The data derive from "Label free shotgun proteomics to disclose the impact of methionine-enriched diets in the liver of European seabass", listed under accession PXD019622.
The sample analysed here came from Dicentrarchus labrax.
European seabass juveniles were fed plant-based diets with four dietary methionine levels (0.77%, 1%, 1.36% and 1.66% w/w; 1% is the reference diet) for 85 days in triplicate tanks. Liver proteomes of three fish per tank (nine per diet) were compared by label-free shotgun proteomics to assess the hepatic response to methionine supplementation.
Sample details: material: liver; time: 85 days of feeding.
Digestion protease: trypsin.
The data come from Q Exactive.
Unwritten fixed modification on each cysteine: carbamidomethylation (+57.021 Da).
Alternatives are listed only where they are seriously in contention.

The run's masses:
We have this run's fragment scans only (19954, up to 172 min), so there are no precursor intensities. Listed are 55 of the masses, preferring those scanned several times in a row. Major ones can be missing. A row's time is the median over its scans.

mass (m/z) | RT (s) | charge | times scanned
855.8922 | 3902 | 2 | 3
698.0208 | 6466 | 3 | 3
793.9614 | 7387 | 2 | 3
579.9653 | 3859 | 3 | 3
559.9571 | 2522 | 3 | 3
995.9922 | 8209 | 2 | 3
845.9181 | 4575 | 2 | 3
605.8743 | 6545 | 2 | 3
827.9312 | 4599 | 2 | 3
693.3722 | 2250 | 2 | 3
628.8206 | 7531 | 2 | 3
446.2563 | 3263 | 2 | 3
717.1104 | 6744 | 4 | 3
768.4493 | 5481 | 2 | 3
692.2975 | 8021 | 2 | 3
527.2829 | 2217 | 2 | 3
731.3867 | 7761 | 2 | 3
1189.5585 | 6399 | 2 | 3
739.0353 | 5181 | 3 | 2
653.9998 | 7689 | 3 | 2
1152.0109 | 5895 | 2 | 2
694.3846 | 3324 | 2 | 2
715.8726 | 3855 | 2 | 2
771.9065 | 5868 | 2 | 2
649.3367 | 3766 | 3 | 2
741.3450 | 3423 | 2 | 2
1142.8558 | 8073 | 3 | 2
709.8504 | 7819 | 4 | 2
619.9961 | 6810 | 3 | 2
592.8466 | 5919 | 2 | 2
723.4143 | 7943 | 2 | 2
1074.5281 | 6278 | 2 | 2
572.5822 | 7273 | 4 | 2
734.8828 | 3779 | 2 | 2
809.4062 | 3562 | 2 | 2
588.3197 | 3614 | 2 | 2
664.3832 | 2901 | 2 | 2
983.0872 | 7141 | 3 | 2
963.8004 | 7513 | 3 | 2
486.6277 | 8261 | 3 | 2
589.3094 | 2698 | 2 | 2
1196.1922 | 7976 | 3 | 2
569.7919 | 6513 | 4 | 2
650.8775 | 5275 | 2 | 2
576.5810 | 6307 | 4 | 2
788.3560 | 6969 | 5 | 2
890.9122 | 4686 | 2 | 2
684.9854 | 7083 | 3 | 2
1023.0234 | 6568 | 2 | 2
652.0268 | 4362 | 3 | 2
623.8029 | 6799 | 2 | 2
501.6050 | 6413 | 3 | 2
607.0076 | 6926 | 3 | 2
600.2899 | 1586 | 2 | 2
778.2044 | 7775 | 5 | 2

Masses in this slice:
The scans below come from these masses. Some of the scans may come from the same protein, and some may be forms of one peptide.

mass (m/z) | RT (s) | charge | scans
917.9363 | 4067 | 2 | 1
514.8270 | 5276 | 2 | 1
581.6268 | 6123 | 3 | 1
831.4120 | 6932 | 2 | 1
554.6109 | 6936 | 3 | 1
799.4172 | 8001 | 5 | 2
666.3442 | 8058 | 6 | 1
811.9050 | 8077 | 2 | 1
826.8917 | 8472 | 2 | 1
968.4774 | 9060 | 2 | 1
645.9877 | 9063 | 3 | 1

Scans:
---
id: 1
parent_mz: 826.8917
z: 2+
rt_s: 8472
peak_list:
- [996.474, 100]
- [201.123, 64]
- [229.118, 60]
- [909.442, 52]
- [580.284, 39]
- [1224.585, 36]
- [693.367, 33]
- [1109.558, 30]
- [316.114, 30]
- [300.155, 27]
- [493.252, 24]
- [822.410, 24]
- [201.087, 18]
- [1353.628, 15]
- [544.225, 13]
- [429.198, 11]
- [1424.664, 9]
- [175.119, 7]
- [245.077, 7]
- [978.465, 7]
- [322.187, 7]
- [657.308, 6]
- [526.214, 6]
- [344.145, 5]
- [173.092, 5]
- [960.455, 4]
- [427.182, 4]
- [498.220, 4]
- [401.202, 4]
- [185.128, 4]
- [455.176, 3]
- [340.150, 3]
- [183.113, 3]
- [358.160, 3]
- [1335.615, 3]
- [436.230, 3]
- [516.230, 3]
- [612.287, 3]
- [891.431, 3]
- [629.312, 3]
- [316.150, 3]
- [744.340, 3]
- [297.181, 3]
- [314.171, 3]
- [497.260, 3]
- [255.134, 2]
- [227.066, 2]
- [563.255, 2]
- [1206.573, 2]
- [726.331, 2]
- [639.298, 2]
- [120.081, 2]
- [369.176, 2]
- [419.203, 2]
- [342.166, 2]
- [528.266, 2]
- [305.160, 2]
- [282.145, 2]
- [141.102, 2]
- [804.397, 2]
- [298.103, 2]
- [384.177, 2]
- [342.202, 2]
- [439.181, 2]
Sequence: DLAEDLSSELSGNFR (confident, 99%)
Protein: Annexin (anxa4, A0A8P4KQ98)
Fragment annotation:
m/z 175.119: y1 +R
m/z 322.187: y2 +F
m/z 436.230: y3 +N
m/z 493.252: y4 +G
m/z 580.284: y5 +S
m/z 693.367: y6 +L
m/z 822.410: y7 +E
m/z 909.442: y8 +S
m/z 996.474: y9 +S
m/z 1109.558: y10 +L
m/z 1224.585: y11 +D
m/z 1353.628: y12 +E
m/z 1424.664: y13 +A
m/z 229.118: b2 +DL
m/z 300.155: b3 +A
m/z 429.198: b4 +E
m/z 544.225: b5 +D
m/z 657.308: b6 +L
m/z 744.340: b7 +S
m/z 305.160: y2-NH3
m/z 419.203: y3-NH3
m/z 563.255: y5-NH3
m/z 804.397: y7-H2O
m/z 891.431: y8-H2O
m/z 978.465: y9-H2O
m/z 1206.573: y11-H2O
m/z 1335.615: y12-H2O
m/z 282.145: b3-H2O
m/z 526.214: b5-H2O
m/z 639.298: b6-H2O
m/z 726.331: b7-H2O
m/z 201.123: a2
m/z 401.202: a4
m/z 516.230: a5
m/z 629.312: a6
m/z 173.092: int AE-CO
m/z 185.128: int LA
m/z 201.087: int AE
m/z 227.066: int ED-H2O
m/z 245.077: int ED
m/z 298.103: int AED-H2O
m/z 314.171: int LAE
m/z 316.114: int AED
m/z 316.150: int DLS
m/z 340.150: int EDL-H2O
m/z 358.160: int EDL
m/z 120.081: F immonium

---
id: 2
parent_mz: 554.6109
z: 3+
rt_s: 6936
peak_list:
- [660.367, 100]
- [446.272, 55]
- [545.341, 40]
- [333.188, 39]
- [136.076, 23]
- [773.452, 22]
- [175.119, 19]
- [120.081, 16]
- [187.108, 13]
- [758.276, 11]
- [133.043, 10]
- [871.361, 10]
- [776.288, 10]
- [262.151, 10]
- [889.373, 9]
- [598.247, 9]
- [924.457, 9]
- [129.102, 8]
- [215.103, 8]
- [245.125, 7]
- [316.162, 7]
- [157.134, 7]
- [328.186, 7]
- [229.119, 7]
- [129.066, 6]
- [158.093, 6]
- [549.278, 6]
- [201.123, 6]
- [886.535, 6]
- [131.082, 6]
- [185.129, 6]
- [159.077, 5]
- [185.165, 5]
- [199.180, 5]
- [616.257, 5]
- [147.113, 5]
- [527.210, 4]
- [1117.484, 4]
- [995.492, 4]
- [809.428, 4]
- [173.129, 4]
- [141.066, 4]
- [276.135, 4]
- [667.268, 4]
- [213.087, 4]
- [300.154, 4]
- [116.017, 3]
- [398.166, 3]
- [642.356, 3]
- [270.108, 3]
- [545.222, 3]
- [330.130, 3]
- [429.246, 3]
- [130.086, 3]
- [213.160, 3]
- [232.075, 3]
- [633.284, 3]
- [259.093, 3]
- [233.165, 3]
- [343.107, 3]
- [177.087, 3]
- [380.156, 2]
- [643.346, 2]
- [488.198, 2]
Sequence: GAGTEEACLIDVLASR (confident, 99%)
Protein: Annexin (anxa4, A0A8P4KQ98)
Fragment annotation:
m/z 175.119: y1 +R
m/z 262.151: y2 +S
m/z 333.188: y3 +A
m/z 446.272: y4 +L
m/z 545.341: y5 +V
m/z 660.367: y6 +D
m/z 773.452: y7 +I
m/z 886.535: y8 +L
m/z 129.066: b2 +GA
m/z 545.222: b6
m/z 616.257: b7 +A
m/z 776.288: b8 +C
m/z 889.373: b9 +L
m/z 1117.484: b11 +ID
m/z 245.125: y2-NH3
m/z 316.162: y3-NH3
m/z 429.246: y4-NH3
m/z 642.356: y6-H2O
m/z 643.346: y6-NH3
m/z 398.166: b5-H2O
m/z 527.210: b6-H2O
m/z 598.247: b7-H2O
m/z 758.276: b8-H2O
m/z 871.361: b9-H2O
m/z 158.093: a3
m/z 131.082: int GT-CO
m/z 141.066: int GT-H2O
m/z 157.134: int LA-CO
m/z 159.077: int GT
m/z 185.129: int LA
m/z 185.165: int VL-CO
m/z 187.108: int DV-CO
m/z 201.123: int ID-CO
m/z 213.160: int VL
m/z 215.103: int DV
m/z 229.119: int ID
m/z 232.075: int AC
m/z 259.093: int EE
m/z 328.186: int IDV
m/z 330.130: int EEA
m/z 133.043: C(cam) immonium

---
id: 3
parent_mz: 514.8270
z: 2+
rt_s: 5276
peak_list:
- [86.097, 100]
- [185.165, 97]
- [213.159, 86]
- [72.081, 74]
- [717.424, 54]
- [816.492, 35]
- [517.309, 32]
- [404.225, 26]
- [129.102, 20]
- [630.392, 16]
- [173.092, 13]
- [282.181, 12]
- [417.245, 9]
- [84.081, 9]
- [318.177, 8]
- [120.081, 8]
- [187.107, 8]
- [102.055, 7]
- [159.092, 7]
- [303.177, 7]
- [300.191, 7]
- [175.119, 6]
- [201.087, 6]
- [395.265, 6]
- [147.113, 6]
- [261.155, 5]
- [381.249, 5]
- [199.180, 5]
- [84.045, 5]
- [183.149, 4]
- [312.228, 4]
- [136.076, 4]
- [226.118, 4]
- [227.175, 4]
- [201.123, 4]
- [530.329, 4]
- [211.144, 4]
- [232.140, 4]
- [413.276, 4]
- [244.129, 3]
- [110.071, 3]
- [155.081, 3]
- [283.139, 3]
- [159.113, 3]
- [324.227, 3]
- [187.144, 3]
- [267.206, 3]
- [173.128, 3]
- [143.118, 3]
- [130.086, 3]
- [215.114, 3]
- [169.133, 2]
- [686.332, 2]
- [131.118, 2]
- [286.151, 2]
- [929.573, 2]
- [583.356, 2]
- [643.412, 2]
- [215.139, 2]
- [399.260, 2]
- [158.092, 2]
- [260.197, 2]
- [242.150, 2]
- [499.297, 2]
Sequence: VLVSLLTAGR (confident, 99%)
Protein: Annexin (anxa4, A0A8P4KQ98)
Fragment annotation:
m/z 175.119: y1 +R
m/z 232.140: y2 +G
m/z 303.177: y3 +A
m/z 404.225: y4 +T
m/z 517.309: y5 +L
m/z 630.392: y6 +L
m/z 717.424: y7 +S
m/z 816.492: y8 +V
m/z 929.573: y9 +L
m/z 213.159: b2 +VL
m/z 312.228: b3 +V
m/z 399.260: b4 +S
m/z 158.092: y1-NH3
m/z 215.114: y2-NH3
m/z 286.151: y3-NH3
m/z 499.297: y5-H2O
m/z 381.249: b4-H2O
m/z 185.165: a2
m/z 155.081: int TA-H2O
m/z 159.113: int VS-CO
m/z 173.092: int TA
m/z 173.128: int SL-CO
m/z 187.107: int VS
m/z 187.144: int LT-CO
m/z 199.180: int LL-CO
m/z 201.123: int SL
m/z 215.139: int LT
m/z 227.175: int LL
m/z 282.181: int LVS-H2O
m/z 300.191: int LVS
m/z 413.276: int LVSL
m/z 72.081: V immonium
m/z 86.097: L/I immonium

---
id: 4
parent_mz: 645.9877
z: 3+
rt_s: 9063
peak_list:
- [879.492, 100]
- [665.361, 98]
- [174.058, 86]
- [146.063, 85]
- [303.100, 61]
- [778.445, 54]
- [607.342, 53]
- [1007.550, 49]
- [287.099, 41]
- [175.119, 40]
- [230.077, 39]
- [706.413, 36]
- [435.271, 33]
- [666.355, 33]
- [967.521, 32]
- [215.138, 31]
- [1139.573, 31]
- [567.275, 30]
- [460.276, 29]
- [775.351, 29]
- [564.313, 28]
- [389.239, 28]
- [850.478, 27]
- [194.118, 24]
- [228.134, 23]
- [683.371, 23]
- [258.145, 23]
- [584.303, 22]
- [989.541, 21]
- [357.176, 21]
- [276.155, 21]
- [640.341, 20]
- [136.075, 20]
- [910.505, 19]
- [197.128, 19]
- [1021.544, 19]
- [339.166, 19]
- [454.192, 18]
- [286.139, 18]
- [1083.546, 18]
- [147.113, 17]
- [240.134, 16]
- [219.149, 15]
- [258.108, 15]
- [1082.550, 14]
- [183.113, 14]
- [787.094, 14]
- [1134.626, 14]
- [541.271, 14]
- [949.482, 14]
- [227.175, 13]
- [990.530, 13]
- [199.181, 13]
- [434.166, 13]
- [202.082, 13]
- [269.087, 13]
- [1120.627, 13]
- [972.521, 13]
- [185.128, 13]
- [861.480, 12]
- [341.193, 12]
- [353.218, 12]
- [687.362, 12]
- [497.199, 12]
Sequence: (+42.01)-MELNDGNLQTLTEFLR (confident, 99%)
Protein: Exportin-2 (A0A8C4HZ24)
Fragment annotation:
m/z 175.119: y1 +R
m/z 435.271: y3 +FL
m/z 564.313: y4 +E
m/z 665.361: y5 +T
m/z 778.445: y6 +L
m/z 879.492: y7 +T
m/z 1007.550: y8 +Q
m/z 1120.627: y9 +L
m/z 174.058: b1 +(+42.01)-M
m/z 303.100: b2 +E
m/z 861.480: y7-H2O
m/z 989.541: y8-H2O
m/z 990.530: y8-NH3
m/z 146.063: a1
m/z 287.099: int NDG
m/z 339.166: int ELN-H2O
m/z 357.176: int ELN

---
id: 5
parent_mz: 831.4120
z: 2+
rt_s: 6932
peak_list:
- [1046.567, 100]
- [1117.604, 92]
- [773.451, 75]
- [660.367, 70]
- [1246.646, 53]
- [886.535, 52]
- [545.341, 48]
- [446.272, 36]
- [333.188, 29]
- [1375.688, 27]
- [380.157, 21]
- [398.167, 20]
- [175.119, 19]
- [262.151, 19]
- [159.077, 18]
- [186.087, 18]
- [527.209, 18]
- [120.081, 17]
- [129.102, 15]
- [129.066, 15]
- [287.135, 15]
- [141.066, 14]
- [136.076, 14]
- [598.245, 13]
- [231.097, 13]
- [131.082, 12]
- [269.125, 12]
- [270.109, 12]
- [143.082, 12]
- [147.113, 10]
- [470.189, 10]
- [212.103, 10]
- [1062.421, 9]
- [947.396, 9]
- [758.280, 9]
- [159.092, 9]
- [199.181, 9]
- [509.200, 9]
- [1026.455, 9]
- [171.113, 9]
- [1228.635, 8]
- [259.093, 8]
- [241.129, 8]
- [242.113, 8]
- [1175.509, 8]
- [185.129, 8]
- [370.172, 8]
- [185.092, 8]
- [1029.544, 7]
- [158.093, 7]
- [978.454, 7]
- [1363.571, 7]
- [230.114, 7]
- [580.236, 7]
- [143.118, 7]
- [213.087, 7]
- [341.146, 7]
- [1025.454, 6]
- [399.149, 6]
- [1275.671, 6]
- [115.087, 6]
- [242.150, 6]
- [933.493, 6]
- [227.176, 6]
Same neutral mass as scan 2, at another charge and at about the same time. Shared peaks include that scan's y1, y2, y3, y4, y5, y6, y7 and y8.
Sequence: GAGTEEACLIDVLASR (confident, 99%)
Protein: Annexin (anxa4, A0A8P4KQ98)
Fragment annotation:
m/z 175.119: y1 +R
m/z 262.151: y2 +S
m/z 333.188: y3 +A
m/z 446.272: y4 +L
m/z 545.341: y5 +V
m/z 660.367: y6 +D
m/z 773.451: y7 +I
m/z 886.535: y8 +L
m/z 1046.567: y9 +C
m/z 1117.604: y10 +A
m/z 1246.646: y11 +E
m/z 1375.688: y12 +E
m/z 129.066: b2 +GA
m/z 186.087: b3 +G
m/z 287.135: b4 +T
m/z 1029.544: y9-NH3
m/z 1228.635: y11-H2O
m/z 269.125: b4-H2O
m/z 398.167: b5-H2O
m/z 527.209: b6-H2O
m/z 598.245: b7-H2O
m/z 758.280: b8-H2O
m/z 158.093: a3
m/z 131.082: int GT-CO
m/z 141.066: int GT-H2O
m/z 159.077: int GT
m/z 185.129: int LA
m/z 199.181: int LI-CO
m/z 212.103: int AGT-H2O
m/z 213.087: int TE-H2O
m/z 227.176: int LI
m/z 230.114: int AGT
m/z 231.097: int TE
m/z 259.093: int EE

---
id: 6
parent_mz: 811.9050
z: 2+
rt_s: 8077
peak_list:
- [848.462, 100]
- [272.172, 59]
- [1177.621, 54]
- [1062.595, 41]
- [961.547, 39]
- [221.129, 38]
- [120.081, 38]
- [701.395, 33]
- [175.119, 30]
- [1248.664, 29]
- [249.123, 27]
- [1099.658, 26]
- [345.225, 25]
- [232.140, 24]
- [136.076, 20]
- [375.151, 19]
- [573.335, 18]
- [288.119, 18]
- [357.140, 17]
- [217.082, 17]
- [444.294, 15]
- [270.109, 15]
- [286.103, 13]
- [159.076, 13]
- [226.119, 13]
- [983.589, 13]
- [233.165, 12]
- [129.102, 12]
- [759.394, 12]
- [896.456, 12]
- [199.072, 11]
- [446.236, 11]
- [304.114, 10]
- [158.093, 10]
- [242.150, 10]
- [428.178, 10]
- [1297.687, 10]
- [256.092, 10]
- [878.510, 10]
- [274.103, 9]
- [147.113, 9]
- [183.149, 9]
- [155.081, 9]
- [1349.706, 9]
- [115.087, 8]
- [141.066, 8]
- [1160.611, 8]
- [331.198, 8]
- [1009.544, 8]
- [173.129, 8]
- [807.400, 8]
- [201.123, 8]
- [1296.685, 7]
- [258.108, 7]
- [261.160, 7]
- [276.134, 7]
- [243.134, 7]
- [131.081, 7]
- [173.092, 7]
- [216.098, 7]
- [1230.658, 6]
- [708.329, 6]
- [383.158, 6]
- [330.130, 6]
Sequence: ASDTADTLFQEVLGR (confident, 99%)
Protein: Exocyst complex component 2 (exoc2, A0A8C4GYF8)
Fragment annotation:
m/z 175.119: y1 +R
m/z 232.140: y2 +G
m/z 345.225: y3 +L
m/z 444.294: y4 +V
m/z 573.335: y5 +E
m/z 701.395: y6 +Q
m/z 848.462: y7 +F
m/z 961.547: y8 +L
m/z 1062.595: y9 +T
m/z 1177.621: y10 +D
m/z 1248.664: y11 +A
m/z 1349.706: y12 +T
m/z 159.076: b2 +AS
m/z 274.103: b3 +D
m/z 375.151: b4 +T
m/z 158.093: y1-NH3
m/z 1230.658: y11-H2O
m/z 141.066: b2-H2O
m/z 256.092: b3-H2O
m/z 357.140: b4-H2O
m/z 428.178: b5-H2O
m/z 131.081: a2
m/z 155.081: int TA-H2O
m/z 173.092: int TA
m/z 199.072: int DT-H2O
m/z 217.082: int DT
m/z 233.165: int LF-CO
m/z 258.108: int QE
m/z 261.160: int LF
m/z 270.109: int DTA-H2O
m/z 276.134: int FQ
m/z 286.103: int SDT-H2O
m/z 288.119: int DTA
m/z 304.114: int SDT
m/z 120.081: F immonium

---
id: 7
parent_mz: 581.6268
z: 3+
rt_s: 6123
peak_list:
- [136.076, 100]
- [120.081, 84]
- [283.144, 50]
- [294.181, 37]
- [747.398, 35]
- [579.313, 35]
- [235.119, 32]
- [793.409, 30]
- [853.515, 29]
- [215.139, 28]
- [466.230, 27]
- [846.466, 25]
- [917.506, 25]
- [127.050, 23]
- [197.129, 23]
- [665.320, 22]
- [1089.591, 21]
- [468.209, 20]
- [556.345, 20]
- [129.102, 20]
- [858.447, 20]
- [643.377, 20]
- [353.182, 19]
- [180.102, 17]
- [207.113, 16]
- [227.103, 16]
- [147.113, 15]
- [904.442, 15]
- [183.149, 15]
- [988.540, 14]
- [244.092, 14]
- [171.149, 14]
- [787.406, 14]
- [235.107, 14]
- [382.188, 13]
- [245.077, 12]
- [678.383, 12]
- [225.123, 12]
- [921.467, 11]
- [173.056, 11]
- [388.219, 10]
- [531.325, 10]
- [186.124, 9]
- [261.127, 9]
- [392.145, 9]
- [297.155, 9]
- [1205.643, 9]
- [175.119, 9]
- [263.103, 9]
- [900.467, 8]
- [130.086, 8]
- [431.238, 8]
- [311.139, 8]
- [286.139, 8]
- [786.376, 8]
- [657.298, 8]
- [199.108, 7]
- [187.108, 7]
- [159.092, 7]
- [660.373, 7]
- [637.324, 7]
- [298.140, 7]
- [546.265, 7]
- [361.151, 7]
Sequence: YFEDVTAAVSELRDK (confident, 99%)
Protein: Tripartite motif-containing protein 16 (A0A8P4FZ62)
Fragment annotation:
m/z 147.113: y1 +K
m/z 531.325: y4 +LRD
m/z 660.373: y5 +E
m/z 747.398: y6 +S
m/z 846.466: y7 +V
m/z 917.506: y8 +A
m/z 988.540: y9 +A
m/z 1089.591: y10 +T
m/z 311.139: b2 +YF
m/z 129.102: y1-H2O
m/z 130.086: y1-NH3
m/z 283.144: a2
m/z 392.145: int FED
m/z 120.081: F immonium
m/z 136.076: Y immonium

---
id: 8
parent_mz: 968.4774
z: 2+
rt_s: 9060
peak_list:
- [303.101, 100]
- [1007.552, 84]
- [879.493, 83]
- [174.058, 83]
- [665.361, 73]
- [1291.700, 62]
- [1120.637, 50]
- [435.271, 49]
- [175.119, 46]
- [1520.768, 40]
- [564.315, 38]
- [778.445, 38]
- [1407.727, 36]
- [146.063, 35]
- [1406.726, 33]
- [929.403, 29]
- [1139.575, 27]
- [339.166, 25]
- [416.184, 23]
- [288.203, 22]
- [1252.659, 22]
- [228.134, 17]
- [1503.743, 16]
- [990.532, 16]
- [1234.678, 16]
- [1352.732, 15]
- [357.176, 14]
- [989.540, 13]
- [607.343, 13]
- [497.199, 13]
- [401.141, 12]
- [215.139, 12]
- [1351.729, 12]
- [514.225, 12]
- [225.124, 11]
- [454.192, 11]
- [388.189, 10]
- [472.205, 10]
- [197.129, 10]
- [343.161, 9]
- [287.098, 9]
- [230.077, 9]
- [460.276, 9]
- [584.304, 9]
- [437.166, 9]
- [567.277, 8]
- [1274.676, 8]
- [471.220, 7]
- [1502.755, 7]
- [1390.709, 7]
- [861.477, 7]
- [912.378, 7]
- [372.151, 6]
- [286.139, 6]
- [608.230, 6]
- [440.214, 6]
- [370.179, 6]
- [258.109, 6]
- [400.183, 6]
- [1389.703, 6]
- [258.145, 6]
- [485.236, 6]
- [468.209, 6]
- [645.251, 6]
Same neutral mass as scan 4, at another charge and at about the same time. Recurring here: that scan's y1, y3, y4, y5, y6, y7, y8 and y9.
Sequence: (+42.01)-MELNDGNLQTLTEFLR (confident, 99%)
Protein: Exportin-2 (A0A8C4HZ24)
Fragment annotation:
m/z 175.119: y1 +R
m/z 288.203: y2 +L
m/z 435.271: y3 +F
m/z 564.315: y4 +E
m/z 665.361: y5 +T
m/z 778.445: y6 +L
m/z 879.493: y7 +T
m/z 1007.552: y8 +Q
m/z 1120.637: y9 +L
m/z 1234.678: y10 +N
m/z 1291.700: y11 +G
m/z 1406.726: y12 +D
m/z 1520.768: y13 +N
m/z 174.058: b1 +(+42.01)-M
m/z 303.101: b2 +E
m/z 416.184: b3 +L
m/z 645.251: b5 +ND
m/z 929.403: b8 +GNL
m/z 861.477: y7-H2O
m/z 989.540: y8-H2O
m/z 990.532: y8-NH3
m/z 1274.676: y11-NH3
m/z 1389.703: y12-NH3
m/z 1502.755: y13-H2O
m/z 1503.743: y13-NH3
m/z 912.378: b8-NH3
m/z 146.063: a1
m/z 388.189: a3
m/z 197.129: int TL-H2O
m/z 215.139: int TL
m/z 230.077: int ND
m/z 287.098: int NDG
m/z 339.166: int ELN-H2O
m/z 343.161: int LND
m/z 357.176: int ELN
m/z 400.183: int LNDG
m/z 401.141: int NDGN
m/z 472.205: int ELND
m/z 1390.709: y12-NH3 13C
m/z 1407.727: y12 13C
Probable co-eluting peptide: LNAGEVVIGDGGFVFALEK [z=2] - b2 228.134, y4 460.276, b5 485.236, b6 584.304, y5 607.343, y11 1139.575, y12 1252.659, y13 1351.729

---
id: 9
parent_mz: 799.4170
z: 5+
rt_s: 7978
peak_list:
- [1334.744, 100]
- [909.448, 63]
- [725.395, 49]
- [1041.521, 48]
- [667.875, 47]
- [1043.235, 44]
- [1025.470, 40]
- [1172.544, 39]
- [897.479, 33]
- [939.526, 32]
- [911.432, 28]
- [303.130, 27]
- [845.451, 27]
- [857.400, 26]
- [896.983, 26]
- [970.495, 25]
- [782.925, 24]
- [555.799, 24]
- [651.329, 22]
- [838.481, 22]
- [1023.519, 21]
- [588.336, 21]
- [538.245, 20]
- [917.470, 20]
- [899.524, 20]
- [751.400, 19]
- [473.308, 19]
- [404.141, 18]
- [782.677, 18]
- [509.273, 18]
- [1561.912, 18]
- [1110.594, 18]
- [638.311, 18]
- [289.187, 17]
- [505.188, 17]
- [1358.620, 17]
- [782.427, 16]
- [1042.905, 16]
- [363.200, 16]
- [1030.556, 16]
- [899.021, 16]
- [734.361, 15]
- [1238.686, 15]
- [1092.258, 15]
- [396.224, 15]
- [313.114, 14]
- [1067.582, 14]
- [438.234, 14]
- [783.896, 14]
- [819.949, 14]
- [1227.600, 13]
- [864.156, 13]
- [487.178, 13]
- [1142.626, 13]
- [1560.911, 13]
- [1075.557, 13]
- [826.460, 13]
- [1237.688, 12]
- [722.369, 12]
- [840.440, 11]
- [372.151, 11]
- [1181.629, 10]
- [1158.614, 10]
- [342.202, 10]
Sequence: SQSSNDTFPTAMHIAAATEVHHVLLPGLQTLHDALAAK (fairly confident, 90%)
Protein: Fumarate hydratase, mitochondrial (fh, A0A8P4K5Y6)
Fragment annotation:
m/z 289.187: y3 +AAK
m/z 473.308: y5 +AL
m/z 588.336: y6 +D
m/z 725.395: y7 +H
m/z 363.200: y7(2+)
m/z 838.481: y8 +L
m/z 939.526: y9 +T
m/z 1067.582: y10 +Q
m/z 1237.688: y12 +GL
m/z 1334.744: y13 +P
m/z 667.875: y13(2+)
m/z 1560.911: y15 +LL
m/z 899.021: y17(2+) +HV
m/z 1238.686: y24(2+)
m/z 1042.905: y30(3+)
m/z 303.130: b3 +SQS
m/z 372.151: b4-H2O
m/z 487.178: b5-NH3
m/z 396.224: int PGLQ
m/z 404.141: int SSND
m/z 538.245: int PTAMH
m/z 651.329: int PTAMHI
m/z 899.524: y17(2+) 13C
m/z 1043.235: y30(3+) 13C
m/z 1561.912: y15 13C

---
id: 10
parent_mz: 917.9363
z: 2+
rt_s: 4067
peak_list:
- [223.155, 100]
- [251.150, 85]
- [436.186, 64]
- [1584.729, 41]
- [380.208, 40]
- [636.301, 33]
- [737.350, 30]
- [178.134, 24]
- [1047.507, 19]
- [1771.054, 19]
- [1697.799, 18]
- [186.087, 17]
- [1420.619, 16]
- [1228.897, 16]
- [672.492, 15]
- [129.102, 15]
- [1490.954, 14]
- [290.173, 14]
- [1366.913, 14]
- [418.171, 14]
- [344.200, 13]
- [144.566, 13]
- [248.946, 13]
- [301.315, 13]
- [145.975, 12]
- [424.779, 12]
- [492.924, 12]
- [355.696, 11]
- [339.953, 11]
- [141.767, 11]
Sequence: HLFEDQNTLTSICEK (fairly confident, 90%)
Protein: Exportin-2 (A0A8C4HZ24)
Fragment annotation:
m/z 436.186: y3 +CEK
m/z 636.301: y5 +SI
m/z 737.350: y6 +T
m/z 1584.729: y13
m/z 1697.799: y14 +L
m/z 251.150: b2 +HL
m/z 129.102: y1-H2O
m/z 418.171: y3-H2O
m/z 1047.507: y9-H2O
m/z 1420.619: y12-NH3
m/z 380.208: b3-H2O
m/z 223.155: a2

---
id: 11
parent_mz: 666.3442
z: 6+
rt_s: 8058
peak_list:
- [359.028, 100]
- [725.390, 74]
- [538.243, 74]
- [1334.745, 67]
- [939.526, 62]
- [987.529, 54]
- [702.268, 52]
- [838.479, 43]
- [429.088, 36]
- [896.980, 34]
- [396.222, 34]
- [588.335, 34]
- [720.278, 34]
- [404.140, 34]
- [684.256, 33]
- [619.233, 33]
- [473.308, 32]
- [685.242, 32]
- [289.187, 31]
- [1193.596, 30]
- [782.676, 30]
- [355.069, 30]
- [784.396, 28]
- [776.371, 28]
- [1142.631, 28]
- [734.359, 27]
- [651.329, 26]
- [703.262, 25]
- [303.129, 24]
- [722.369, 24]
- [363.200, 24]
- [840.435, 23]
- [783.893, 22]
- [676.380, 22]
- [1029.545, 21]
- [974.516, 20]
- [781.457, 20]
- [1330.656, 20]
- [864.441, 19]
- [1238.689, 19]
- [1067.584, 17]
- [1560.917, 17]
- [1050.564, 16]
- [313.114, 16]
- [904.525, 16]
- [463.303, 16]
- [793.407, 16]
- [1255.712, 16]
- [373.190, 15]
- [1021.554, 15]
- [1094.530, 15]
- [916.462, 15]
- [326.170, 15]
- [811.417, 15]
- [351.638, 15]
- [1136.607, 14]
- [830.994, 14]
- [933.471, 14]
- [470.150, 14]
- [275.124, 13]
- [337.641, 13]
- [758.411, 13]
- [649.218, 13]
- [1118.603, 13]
Same neutral mass as scan 9, in a different charge state. Recurring here: scan 9's y7, y7(2+), y8, y9, y10, y13, y15 and y24(2+).
Sequence: SQSSNDTFPTAMHIAAATEVHHVLLPGLQTLHDALAAK (fairly confident, 90%)
Protein: Fumarate hydratase, mitochondrial (fh, A0A8P4K5Y6)
Fragment annotation:
m/z 289.187: y3 +AAK
m/z 473.308: y5 +AL
m/z 588.335: y6 +D
m/z 725.390: y7 +H
m/z 363.200: y7(2+)
m/z 838.479: y8 +L
m/z 939.526: y9 +T
m/z 1067.584: y10 +Q
m/z 1334.745: y13 +PGL
m/z 1560.917: y15 +LL
m/z 1238.689: y24(2+)
m/z 303.129: b3 +SQS
m/z 619.233: b6 +SND
m/z 720.278: b7 +T
m/z 1050.564: y10-NH3
m/z 702.268: b7-H2O
m/z 396.222: int PGLQ
m/z 404.140: int SSND
m/z 463.303: int HVLL
m/z 538.243: int PTAMH
m/z 651.329: int PTAMHI

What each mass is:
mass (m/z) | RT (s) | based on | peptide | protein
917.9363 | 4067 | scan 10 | HLFEDQNTLTSICEK | Exportin-2 (A0A8C4HZ24)
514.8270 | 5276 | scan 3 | VLVSLLTAGR | anxa4
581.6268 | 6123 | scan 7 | YFEDVTAAVSELRDK | Tripartite motif-containing protein 16 (A0A8P4FZ62)
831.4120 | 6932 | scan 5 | GAGTEEACLIDVLASR | anxa4
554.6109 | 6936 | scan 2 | GAGTEEACLIDVLASR | anxa4
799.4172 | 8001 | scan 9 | SQSSNDTFPTAMHIAAATEVHHVLLPGLQTLHDALAAK | Fumarate hydratase, mitochondrial (A0A8P4K5Y6)
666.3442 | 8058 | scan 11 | SQSSNDTFPTAMHIAAATEVHHVLLPGLQTLHDALAAK | Fumarate hydratase, mitochondrial (A0A8P4K5Y6)
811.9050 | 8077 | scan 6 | ASDTADTLFQEVLGR | exoc2
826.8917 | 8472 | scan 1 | DLAEDLSSELSGNFR | anxa4
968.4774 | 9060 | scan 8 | (+42.01)-MELNDGNLQTLTEFLR | Exportin-2 (A0A8C4HZ24)
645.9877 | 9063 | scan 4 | (+42.01)-MELNDGNLQTLTEFLR | Exportin-2 (A0A8C4HZ24)

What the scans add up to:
- Scans 1, 2, 3 and 5: 3 peptides of Annexin (anxa4, A0A8P4KQ98). These scans cover residues 65-79, 103-118 and 153-162 of its 320 residues.
- Scans 4, 8 and 10: 2 peptides of Exportin-2 (A0A8C4HZ24). These scans cover residues 1-16 and 276-290 of its 915 residues.